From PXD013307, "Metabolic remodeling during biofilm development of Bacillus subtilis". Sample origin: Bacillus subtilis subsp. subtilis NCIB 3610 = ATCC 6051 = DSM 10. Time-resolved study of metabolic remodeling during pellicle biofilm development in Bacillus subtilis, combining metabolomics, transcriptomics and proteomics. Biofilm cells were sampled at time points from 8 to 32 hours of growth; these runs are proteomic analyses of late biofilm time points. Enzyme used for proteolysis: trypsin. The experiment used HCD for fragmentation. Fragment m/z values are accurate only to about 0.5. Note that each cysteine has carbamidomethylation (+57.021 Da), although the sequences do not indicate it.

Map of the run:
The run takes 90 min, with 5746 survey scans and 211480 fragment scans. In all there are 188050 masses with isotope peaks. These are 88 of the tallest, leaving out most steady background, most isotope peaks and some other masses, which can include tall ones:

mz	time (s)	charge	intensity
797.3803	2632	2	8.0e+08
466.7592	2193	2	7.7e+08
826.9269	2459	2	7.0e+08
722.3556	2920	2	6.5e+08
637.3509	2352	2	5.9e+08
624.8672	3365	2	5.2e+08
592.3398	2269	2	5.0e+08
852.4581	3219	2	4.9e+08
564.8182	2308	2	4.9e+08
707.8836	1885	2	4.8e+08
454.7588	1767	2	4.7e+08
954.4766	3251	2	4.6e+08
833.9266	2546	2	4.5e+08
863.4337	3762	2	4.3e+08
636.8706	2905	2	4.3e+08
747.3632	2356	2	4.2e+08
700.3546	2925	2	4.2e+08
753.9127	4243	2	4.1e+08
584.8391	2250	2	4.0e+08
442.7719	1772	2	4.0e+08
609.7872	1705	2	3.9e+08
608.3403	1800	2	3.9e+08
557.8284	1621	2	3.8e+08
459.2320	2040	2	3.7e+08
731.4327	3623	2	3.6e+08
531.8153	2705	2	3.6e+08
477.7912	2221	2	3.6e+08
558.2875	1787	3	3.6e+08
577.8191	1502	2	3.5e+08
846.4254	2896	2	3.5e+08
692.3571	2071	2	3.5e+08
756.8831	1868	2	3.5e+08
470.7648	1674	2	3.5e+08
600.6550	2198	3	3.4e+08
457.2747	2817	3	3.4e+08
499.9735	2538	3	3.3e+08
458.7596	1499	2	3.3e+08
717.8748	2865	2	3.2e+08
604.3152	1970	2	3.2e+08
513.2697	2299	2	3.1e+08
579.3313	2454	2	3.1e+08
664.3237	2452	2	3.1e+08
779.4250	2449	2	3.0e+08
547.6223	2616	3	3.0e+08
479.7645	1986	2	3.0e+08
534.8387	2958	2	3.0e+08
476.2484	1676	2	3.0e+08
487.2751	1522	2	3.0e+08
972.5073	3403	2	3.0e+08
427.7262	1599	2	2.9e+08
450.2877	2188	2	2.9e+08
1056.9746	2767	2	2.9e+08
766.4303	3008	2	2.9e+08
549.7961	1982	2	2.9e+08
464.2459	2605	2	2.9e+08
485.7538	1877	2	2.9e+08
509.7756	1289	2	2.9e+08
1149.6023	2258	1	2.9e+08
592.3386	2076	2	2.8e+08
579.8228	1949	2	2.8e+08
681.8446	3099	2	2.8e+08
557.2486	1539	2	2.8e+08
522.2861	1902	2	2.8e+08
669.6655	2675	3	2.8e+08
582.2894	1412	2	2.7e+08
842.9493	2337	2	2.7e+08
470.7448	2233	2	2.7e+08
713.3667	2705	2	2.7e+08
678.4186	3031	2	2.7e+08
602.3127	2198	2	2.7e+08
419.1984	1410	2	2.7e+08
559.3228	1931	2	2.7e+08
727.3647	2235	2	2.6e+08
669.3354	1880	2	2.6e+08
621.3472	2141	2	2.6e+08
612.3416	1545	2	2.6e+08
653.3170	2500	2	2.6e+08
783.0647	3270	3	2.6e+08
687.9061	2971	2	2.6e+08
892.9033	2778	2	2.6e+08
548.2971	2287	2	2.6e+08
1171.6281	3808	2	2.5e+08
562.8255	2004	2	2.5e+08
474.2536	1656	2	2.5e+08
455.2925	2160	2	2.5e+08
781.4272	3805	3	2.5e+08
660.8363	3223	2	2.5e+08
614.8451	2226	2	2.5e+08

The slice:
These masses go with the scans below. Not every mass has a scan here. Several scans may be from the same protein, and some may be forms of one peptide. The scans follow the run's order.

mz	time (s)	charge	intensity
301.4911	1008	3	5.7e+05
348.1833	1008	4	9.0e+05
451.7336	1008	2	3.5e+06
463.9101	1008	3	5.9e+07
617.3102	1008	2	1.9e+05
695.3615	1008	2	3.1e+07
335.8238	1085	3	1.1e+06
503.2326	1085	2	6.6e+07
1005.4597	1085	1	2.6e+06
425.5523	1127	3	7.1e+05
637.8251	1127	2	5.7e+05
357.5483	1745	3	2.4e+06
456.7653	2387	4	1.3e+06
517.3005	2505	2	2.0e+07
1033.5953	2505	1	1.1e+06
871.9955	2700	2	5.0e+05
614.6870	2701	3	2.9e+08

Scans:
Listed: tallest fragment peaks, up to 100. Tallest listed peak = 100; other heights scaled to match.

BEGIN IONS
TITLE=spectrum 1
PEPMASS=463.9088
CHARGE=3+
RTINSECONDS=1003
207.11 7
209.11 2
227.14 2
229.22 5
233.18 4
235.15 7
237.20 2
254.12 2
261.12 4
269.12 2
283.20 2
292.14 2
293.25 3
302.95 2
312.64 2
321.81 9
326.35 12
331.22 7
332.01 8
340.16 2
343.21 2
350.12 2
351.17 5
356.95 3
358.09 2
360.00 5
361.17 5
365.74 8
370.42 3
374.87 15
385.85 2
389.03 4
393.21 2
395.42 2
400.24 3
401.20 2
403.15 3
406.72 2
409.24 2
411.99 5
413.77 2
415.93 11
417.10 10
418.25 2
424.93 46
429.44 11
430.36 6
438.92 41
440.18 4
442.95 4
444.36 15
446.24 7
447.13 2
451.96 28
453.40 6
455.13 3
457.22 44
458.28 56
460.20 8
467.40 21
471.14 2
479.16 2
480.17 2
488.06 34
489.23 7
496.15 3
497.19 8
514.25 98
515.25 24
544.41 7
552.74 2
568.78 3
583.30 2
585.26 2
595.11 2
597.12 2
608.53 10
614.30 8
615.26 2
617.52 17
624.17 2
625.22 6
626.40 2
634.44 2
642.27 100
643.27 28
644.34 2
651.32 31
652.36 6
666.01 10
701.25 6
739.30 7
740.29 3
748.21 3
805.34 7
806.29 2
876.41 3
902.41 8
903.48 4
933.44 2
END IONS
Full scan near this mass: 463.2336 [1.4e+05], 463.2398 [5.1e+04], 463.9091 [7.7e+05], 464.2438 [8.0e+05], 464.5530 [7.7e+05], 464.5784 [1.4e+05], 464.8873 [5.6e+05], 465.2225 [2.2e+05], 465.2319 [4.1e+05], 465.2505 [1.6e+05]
Possible identities:
1) RPYAPGPHGPGQR (99%)
From: Small ribosomal subunit protein uS4 (rpsD, P21466)
Fragment matches:
* 254.12 = b2
* 321.81 = b6++
* 326.35 = y6++
* 374.87 = y7++
* 403.15 = y8++
* 438.92 = b8++
* 440.18 = y4-NH3
* 451.96 = y9++
* 457.22 = y4
* 460.20 = a4
* 467.40 = b9++
* 497.19 = y5-NH3
* 514.25 = y5
* 515.25 = y5 isotope
* 568.78 = y11++
* 585.26 = b5
* 608.53 = b12++
* 617.52 = y12++
* 642.27 = b6
* 643.27 = b6 isotope
* 651.32 = y6
* 652.36 = y6 isotope
* 739.30 = b7
* 740.29 = b7 isotope
* 805.34 = y8
* 806.29 = y8 isotope
* 876.41 = b8
* 902.41 = y9
* 903.48 = y9 isotope
* 933.44 = b9

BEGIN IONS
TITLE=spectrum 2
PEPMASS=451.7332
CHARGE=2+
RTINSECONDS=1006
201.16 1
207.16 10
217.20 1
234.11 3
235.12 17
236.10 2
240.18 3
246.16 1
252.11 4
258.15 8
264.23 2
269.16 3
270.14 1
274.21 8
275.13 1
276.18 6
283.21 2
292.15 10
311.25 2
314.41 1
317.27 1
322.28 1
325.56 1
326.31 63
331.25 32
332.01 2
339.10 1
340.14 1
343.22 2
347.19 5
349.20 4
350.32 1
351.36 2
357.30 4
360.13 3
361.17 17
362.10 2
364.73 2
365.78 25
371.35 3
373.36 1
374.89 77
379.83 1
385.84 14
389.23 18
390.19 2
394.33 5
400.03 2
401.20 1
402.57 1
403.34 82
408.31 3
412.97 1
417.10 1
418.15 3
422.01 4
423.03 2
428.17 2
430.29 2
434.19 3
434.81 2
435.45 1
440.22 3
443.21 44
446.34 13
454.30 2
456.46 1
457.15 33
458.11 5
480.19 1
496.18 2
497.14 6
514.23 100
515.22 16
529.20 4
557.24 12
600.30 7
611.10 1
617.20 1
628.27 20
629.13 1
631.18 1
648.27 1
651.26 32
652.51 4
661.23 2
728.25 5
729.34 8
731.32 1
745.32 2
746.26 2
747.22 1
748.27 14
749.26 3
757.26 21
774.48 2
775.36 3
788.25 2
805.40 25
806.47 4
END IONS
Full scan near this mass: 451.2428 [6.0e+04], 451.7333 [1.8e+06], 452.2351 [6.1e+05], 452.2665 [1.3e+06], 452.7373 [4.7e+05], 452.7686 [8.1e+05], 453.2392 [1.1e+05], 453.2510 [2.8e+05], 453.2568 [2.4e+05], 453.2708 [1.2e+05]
Compared with scan 1, this peptide measures about 487.25 Da lighter. The two peak together, so the shorter may have broken off the longer in the ion source. The peaks in common include scan 1's y4, y5, y6, y6++, y7++, y8 and y8++. Shifted by that mass: scan 1's b7 to 252.11 (b3 here), b8 to 389.23 (b4 here), b9 to 446.34 (b5 here).
Possible identities:
1) PGPHGPGQR (99%)
From: Small ribosomal subunit protein uS4 (rpsD, P21466)
Fragment matches:
* 234.11 = b3-H2O
* 252.11 = b3
* 326.31 = y6++
* 343.22 = y3-NH3
* 360.13 = y3
* 361.17 = a4
* 374.89 = y7++
* 389.23 = b4
* 390.19 = b4 isotope
* 403.34 = y8++
* 440.22 = y4-NH3
* 446.34 = b5
* 457.15 = y4
* 458.11 = y4 isotope
* 514.23 = y5
* 515.22 = y5 isotope
* 600.30 = b7
* 651.26 = y6
* 728.25 = b8
* 748.27 = y7
* 749.26 = y7 isotope
* 805.40 = y8
* 806.47 = y8 isotope

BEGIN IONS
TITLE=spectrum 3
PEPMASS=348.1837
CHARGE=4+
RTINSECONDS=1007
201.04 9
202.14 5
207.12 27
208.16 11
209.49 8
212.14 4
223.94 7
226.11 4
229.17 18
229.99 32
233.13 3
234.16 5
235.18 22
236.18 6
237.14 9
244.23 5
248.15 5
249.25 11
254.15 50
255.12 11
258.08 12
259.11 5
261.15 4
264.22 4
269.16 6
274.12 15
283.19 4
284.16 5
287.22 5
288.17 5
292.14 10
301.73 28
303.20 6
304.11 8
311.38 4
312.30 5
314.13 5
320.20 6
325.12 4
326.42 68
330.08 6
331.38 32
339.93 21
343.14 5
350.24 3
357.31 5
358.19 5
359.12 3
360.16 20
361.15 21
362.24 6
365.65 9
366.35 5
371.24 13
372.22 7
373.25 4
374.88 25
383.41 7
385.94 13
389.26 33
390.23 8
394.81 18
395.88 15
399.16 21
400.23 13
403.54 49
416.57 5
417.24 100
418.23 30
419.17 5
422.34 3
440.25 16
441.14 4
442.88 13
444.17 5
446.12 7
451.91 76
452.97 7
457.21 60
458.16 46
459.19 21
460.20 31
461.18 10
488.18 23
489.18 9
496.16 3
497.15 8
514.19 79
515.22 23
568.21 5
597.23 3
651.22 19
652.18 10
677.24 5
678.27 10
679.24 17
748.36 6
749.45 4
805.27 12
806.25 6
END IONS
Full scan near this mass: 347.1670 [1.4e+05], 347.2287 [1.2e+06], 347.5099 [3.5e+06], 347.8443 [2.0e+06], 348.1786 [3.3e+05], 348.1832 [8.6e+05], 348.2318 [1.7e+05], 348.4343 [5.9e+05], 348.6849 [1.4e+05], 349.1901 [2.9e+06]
Same neutral mass as scan 1, at another charge and at about the same time. The peaks in common include scan 1's y4, y5, y6, y6++, y7++, y8, y8++ and y9++.
Possible identities:
1) RPYAPGPHGPGQR (99%)
From: Small ribosomal subunit protein uS4 (rpsD, P21466)
Fragment matches:
* 226.11 = a2
* 229.17 = y4++
* 237.14 = b2-NH3
* 254.15 = b2
* 303.20 = y2
* 326.42 = y6++
* 360.16 = y3
* 361.15 = b7-H2O++
* 374.88 = y7++
* 389.26 = a3
* 399.16 = b3-H2O
* 403.54 = y8++
* 417.24 = b3
* 418.23 = b3 isotope
* 451.91 = y9++
* 457.21 = y4
* 488.18 = b4
* 489.18 = b4 isotope
* 514.19 = y5
* 515.22 = y5 isotope
* 651.22 = y6
* 652.18 = y6 isotope
* 748.36 = y7
* 805.27 = y8
* 806.25 = y8 isotope

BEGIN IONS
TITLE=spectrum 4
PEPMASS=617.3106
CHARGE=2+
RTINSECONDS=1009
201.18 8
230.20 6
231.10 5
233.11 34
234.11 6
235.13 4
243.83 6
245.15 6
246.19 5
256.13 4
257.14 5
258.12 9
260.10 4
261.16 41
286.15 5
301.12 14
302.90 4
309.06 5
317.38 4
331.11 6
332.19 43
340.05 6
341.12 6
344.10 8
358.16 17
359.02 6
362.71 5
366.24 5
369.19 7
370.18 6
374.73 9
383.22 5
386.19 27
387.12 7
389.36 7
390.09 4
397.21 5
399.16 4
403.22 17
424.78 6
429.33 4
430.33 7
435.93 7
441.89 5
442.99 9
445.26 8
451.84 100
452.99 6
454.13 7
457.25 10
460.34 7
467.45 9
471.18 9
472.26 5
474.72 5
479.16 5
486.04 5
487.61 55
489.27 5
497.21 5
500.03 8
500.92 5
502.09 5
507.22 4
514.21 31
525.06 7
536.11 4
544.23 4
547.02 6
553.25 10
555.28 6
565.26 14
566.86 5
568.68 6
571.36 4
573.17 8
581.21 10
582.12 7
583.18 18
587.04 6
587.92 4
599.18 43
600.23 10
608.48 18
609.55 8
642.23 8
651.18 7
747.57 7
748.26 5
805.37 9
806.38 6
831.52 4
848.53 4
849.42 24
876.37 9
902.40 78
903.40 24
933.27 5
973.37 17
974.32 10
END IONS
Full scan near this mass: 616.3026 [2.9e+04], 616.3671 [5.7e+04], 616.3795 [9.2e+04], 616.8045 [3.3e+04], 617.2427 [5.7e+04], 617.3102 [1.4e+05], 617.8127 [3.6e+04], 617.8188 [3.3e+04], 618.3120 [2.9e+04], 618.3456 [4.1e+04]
Relative to scan 1, this peptide measures about 156.10 Da lighter. Shared peaks include scan 1's y4, y5, y7++, y8, y8++, y9 and y9++. Shifted by that mass: scan 1's b6 to 486.04 (b5 here), b7 to 583.18 (b6 here).
Possible identities:
1) PYAPGPHGPGQR (99%)
From: Small ribosomal subunit protein uS4 (rpsD, P21466)
Fragment matches:
* 233.11 = a2
* 261.16 = b2
* 332.19 = b3
* 374.73 = y7++
* 403.22 = y8++
* 451.84 = y9++
* 457.25 = y4
* 486.04 = b5
* 487.61 = y10++
* 497.21 = y5-NH3
* 514.21 = y5
* 565.26 = b6-H2O
* 583.18 = b6
* 608.48 = precursor-H2O++
* 748.26 = y7
* 805.37 = y8
* 902.40 = y9
* 903.40 = y9 isotope
* 973.37 = y10
* 974.32 = y10 isotope

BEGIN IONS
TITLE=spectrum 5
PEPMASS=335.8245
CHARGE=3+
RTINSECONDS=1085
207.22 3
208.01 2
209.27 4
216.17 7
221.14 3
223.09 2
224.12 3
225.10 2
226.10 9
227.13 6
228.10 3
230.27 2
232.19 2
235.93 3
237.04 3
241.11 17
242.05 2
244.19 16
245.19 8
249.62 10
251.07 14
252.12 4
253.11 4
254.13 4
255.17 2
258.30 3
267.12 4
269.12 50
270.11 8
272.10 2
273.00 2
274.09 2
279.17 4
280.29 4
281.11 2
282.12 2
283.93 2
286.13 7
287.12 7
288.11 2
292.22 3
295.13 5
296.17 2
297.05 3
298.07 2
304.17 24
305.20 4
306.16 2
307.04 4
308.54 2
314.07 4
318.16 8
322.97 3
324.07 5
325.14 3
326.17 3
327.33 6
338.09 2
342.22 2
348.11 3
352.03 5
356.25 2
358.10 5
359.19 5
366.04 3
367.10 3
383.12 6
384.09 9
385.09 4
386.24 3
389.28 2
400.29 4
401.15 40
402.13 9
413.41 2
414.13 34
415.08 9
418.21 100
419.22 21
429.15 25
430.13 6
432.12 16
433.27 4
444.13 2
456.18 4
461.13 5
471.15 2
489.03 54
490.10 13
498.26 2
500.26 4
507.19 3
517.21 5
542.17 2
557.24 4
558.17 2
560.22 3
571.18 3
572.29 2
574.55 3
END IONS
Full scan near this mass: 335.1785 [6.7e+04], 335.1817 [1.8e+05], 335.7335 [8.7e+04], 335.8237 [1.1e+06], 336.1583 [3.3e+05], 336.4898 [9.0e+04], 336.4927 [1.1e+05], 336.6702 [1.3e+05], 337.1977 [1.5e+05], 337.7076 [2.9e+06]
Possible identities:
1) HMYGVNER (99%)
From: Small ribosomal subunit protein uS4 (rpsD, P21466)
Fragment matches:
* 241.11 = a2
* 251.07 = b2-H2O
* 269.12 = b2
* 304.17 = y2
* 401.15 = y3-NH3
* 402.13 = y3-NH3 isotope
* 414.13 = b3-H2O
* 415.08 = b3-H2O isotope
* 418.21 = y3
* 419.22 = y3 isotope
* 432.12 = b3
* 433.27 = b3 isotope

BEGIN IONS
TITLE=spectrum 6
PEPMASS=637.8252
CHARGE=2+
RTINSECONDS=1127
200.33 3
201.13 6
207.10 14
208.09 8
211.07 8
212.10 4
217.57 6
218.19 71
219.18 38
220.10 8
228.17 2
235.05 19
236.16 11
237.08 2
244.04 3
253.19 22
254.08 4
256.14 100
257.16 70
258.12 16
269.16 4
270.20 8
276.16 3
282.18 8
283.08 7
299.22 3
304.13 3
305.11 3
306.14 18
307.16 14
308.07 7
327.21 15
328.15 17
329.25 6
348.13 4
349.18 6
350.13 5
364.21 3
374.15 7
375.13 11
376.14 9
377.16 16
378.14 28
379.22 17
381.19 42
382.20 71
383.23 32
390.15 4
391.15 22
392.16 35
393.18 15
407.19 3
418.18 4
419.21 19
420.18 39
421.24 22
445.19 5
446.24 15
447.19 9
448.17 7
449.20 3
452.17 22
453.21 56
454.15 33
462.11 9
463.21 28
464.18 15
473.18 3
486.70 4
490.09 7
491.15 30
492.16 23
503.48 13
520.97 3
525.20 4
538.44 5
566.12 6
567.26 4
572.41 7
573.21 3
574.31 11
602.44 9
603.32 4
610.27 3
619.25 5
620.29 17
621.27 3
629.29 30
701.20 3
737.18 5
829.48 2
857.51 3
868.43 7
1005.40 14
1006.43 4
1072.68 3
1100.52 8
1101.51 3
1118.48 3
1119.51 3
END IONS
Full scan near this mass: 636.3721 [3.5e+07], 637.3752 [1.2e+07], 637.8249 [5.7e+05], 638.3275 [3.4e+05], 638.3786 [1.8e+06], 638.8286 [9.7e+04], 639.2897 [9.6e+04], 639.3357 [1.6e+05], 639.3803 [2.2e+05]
Against scan 5, the neutral mass is about 269.18 Da heavier. Recurring here: scan 5's y2 and y3. Shifted by that mass: that scan's b2 to 538.44 (b4 here).
Possible identities:
1) LRHMYGVNER (90%)
From: Small ribosomal subunit protein uS4 (rpsD, P21466)
Fragment matches:
* 253.19 = b2-NH3
* 270.20 = b2
* 304.13 = y2
* 390.15 = b3-NH3
* 407.19 = b3
* 418.18 = y3
* 503.48 = y8++
* 538.44 = b4
* 574.31 = y5
* 629.29 = precursor-H2O++
* 857.51 = b7
* 868.43 = y7
* 1005.40 = y8
* 1006.43 = y8 isotope
* 1100.52 = b9
* 1101.51 = b9 isotope

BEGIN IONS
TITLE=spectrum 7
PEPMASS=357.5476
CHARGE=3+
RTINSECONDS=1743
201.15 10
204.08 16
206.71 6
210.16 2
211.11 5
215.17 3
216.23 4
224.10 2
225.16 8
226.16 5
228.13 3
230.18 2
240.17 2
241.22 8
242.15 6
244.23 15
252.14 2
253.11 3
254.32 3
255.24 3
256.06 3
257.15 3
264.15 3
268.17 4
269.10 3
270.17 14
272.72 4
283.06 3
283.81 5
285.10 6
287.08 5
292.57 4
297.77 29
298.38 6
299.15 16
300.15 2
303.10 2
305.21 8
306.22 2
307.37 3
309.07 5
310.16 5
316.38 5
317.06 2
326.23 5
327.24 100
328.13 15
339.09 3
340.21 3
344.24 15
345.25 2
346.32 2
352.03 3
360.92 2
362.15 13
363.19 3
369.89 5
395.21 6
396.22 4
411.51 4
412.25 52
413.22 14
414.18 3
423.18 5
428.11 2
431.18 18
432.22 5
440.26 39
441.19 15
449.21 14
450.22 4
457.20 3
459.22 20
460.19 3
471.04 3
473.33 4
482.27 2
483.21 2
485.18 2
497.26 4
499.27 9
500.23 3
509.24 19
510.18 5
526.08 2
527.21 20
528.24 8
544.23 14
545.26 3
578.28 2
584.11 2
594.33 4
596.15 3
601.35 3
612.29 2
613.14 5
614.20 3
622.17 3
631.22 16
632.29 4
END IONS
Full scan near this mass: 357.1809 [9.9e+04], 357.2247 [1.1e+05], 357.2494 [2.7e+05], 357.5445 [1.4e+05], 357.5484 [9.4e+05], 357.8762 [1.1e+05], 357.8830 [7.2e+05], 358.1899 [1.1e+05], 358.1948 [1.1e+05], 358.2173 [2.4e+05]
Possible identities: no peptide assigned

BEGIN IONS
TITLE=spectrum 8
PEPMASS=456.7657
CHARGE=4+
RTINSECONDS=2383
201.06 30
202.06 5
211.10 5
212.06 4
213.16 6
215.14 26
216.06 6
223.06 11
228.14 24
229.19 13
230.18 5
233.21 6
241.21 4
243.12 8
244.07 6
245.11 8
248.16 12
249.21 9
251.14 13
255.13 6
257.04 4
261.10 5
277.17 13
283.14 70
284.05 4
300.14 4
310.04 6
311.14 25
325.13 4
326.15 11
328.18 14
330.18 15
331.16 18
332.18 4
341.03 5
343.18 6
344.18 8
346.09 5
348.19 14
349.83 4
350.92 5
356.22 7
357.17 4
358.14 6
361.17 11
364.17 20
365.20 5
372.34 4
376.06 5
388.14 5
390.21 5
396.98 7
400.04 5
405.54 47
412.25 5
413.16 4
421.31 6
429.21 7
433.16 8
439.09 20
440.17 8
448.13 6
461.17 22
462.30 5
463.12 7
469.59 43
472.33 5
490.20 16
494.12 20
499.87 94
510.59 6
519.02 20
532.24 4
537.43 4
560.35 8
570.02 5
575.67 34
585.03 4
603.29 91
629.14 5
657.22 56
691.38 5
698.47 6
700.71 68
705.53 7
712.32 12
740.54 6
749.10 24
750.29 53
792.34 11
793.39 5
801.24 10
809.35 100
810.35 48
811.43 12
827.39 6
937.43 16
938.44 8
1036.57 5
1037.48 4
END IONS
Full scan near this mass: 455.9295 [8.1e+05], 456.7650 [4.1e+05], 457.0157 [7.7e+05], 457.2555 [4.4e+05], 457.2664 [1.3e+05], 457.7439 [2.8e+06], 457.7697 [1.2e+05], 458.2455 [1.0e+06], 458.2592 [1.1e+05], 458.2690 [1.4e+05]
Possible identities:
1) VDIPSYLVKPGQT[Dehydrated]IGVR (85%)
From: Small ribosomal subunit protein uS4 (rpsD, P21466)
Fragment matches:
* 215.14 = b2
* 300.14 = a3
* 328.18 = b3
* 331.16 = y3
* 405.54 = y8++
* 469.59 = y9++
* 519.02 = y10++
* 575.67 = y11++ or y16+++
* 657.22 = y12++ or b6-H2O
* 700.71 = y13++
* 712.32 = y7
* 749.10 = y14++
* 792.34 = y8-NH3
* 793.39 = y8-NH3 isotope
* 809.35 = y8
* 810.35 = y8 isotope
* 937.43 = y9
* 938.44 = y9 isotope
* 1036.57 = y10
* 1037.48 = y10 isotope

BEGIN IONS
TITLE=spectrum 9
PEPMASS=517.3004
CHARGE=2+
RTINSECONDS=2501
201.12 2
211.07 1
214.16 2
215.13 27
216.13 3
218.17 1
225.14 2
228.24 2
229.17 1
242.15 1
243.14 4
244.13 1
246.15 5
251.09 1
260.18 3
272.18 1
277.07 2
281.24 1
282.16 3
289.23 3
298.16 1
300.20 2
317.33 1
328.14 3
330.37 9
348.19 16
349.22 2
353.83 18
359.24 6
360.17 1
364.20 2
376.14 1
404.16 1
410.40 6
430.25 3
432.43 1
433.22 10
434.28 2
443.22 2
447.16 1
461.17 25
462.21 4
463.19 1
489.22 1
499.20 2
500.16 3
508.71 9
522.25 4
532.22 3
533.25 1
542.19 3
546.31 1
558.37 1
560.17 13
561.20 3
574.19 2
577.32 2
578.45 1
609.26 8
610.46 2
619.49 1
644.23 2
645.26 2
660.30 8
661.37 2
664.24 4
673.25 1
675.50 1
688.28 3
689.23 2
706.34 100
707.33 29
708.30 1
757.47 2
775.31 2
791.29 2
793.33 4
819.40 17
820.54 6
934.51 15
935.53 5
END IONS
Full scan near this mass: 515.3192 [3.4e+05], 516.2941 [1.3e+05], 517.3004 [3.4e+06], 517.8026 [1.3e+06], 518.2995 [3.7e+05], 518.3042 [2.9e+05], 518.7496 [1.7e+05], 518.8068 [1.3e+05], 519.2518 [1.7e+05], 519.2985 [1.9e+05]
Against scan 8, this peptide measures about 790.45 Da lighter. Shared peaks include that scan's b2 and b3. Moved by the same mass, divided by the ion's charge: scan 8's y10 to 246.15 (y2 here), y14++ to 353.83 (y6++ here).
Possible identities:
1) VDIPSYLVK (99%)
From: Small ribosomal subunit protein uS4 (rpsD, P21466)
Fragment matches:
* 215.13 = b2
* 246.15 = y2
* 300.20 = a3
* 328.14 = b3
* 353.83 = y6++
* 359.24 = y3
* 360.17 = y3 isotope
* 410.40 = y7++
* 522.25 = y4
* 609.26 = y5
* 610.46 = y5 isotope
* 688.28 = y6-H2O
* 706.34 = y6
* 707.33 = y6 isotope
* 819.40 = y7
* 820.54 = y7 isotope
* 934.51 = y8
* 935.53 = y8 isotope

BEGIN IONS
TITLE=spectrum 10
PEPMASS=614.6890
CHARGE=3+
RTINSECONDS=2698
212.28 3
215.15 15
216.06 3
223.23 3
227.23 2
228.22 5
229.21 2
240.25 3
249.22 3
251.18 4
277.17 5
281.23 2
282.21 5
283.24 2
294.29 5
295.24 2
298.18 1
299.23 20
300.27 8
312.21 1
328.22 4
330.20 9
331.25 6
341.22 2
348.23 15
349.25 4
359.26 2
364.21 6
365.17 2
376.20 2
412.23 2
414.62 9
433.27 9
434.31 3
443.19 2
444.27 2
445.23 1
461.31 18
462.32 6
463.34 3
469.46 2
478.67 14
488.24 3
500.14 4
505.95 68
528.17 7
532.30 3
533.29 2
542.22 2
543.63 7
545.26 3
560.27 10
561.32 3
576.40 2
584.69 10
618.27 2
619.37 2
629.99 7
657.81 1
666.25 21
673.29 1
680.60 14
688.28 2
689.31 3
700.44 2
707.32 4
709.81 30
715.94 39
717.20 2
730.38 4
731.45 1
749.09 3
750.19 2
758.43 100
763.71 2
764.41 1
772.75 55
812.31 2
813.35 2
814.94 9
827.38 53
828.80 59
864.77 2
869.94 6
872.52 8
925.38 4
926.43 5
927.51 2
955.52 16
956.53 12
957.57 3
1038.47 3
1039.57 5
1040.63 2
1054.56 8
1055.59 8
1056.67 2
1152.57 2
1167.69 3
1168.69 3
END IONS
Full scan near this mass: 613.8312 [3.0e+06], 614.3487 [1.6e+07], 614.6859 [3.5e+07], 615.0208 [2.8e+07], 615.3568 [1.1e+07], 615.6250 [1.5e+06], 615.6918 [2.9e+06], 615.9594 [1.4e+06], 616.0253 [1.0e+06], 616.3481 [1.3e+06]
Compared with scan 8, this peptide measures about 18.01 Da heavier. The peaks in common include that scan's b2 and b3. Moved by the same mass, divided by the ion's charge: that scan's y7 to 730.38, y8 to 827.38, y8++ to 414.62, y9 to 955.52, y9++ to 478.67.
Possible identities:
1) VDIPSYLVKPGQTIGVR (99%)
From: Small ribosomal subunit protein uS4 (rpsD, P21466)
Fragment matches:
* 215.15 = b2
* 328.22 = b3
* 414.62 = y8++
* 478.67 = y9++
* 505.95 = y14+++
* 545.26 = y5
* 584.69 = y11++
* 666.25 = y12++
* 709.81 = y13++
* 730.38 = y7
* 731.45 = y7 isotope
* 758.43 = y14++
* 814.94 = y15++
* 827.38 = y8
* 955.52 = y9
* 956.53 = y9 isotope
* 1054.56 = y10
* 1167.69 = y11

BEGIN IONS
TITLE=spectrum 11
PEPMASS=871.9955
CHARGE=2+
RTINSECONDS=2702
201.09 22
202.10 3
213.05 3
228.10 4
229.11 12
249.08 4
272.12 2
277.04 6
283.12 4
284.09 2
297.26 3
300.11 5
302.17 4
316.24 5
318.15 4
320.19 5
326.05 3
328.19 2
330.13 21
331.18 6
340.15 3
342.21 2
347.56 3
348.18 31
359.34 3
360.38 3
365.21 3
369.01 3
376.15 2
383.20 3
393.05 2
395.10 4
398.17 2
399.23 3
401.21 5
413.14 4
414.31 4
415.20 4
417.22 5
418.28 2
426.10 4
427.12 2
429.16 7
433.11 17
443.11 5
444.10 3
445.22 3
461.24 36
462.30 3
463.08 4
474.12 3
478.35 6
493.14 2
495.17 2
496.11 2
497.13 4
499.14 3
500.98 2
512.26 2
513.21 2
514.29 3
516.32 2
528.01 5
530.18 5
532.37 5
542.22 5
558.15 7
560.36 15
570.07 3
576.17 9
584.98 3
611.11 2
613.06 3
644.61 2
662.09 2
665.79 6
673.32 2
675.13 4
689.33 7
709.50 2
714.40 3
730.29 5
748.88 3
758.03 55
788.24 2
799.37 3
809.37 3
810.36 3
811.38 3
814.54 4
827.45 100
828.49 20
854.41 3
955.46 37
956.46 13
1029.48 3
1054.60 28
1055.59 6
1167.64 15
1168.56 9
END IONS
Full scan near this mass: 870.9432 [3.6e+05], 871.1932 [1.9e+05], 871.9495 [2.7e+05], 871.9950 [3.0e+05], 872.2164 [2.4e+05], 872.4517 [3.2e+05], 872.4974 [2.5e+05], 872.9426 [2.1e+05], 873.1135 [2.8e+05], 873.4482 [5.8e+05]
Against scan 10, this peptide measures about 99.07 Da lighter. Recurring here: that scan's y7, y8, y9, y10, y11 and y14++. Shifted by that mass: that scan's b3 to 229.11 (b2 here).
Possible identities:
1) DIPSYLVKPGQTIGVR (99%)
From: Small ribosomal subunit protein uS4 (rpsD, P21466)
Fragment matches:
* 201.09 = a2
* 229.11 = b2
* 326.05 = b3
* 331.18 = y3
* 395.10 = b4-H2O
* 413.14 = b4
* 558.15 = b5-H2O
* 576.17 = b5
* 673.32 = y6
* 689.33 = b6
* 730.29 = y7
* 758.03 = y14++
* 827.45 = y8
* 828.49 = y8 isotope
* 955.46 = y9
* 956.46 = y9 isotope
* 1054.60 = y10
* 1055.59 = y10 isotope
* 1167.64 = y11
* 1168.56 = y11 isotope

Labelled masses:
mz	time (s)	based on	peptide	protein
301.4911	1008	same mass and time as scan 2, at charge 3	PGPHGPGQR	rpsD
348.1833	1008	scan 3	RPYAPGPHGPGQR	rpsD
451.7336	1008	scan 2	PGPHGPGQR	rpsD
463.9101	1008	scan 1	RPYAPGPHGPGQR	rpsD
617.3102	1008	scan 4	PYAPGPHGPGQR	rpsD
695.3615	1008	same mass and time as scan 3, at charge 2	RPYAPGPHGPGQR	rpsD
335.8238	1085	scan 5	HMYGVNER	rpsD
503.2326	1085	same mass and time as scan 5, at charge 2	HMYGVNER	rpsD
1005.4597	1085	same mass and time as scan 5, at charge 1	HMYGVNER	rpsD
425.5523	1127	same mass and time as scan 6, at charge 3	LRHMYGVNER	rpsD
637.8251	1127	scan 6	LRHMYGVNER	rpsD
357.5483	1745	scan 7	not assigned	-
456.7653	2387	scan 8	VDIPSYLVKPGQT[Dehydrated]IGVR	rpsD
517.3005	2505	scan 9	VDIPSYLVK	rpsD
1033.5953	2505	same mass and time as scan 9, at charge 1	VDIPSYLVK	rpsD
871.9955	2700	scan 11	DIPSYLVKPGQTIGVR	rpsD
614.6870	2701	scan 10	VDIPSYLVKPGQTIGVR	rpsD

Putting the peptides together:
- Scans 1, 2, 3, 4, 5, 6, 8, 9, 10 and 11: 8 peptides of Small ribosomal subunit protein uS4 (rpsD, P21466). These scans cover residues 29-41, 57-66 and 126-142 of its 200 residues.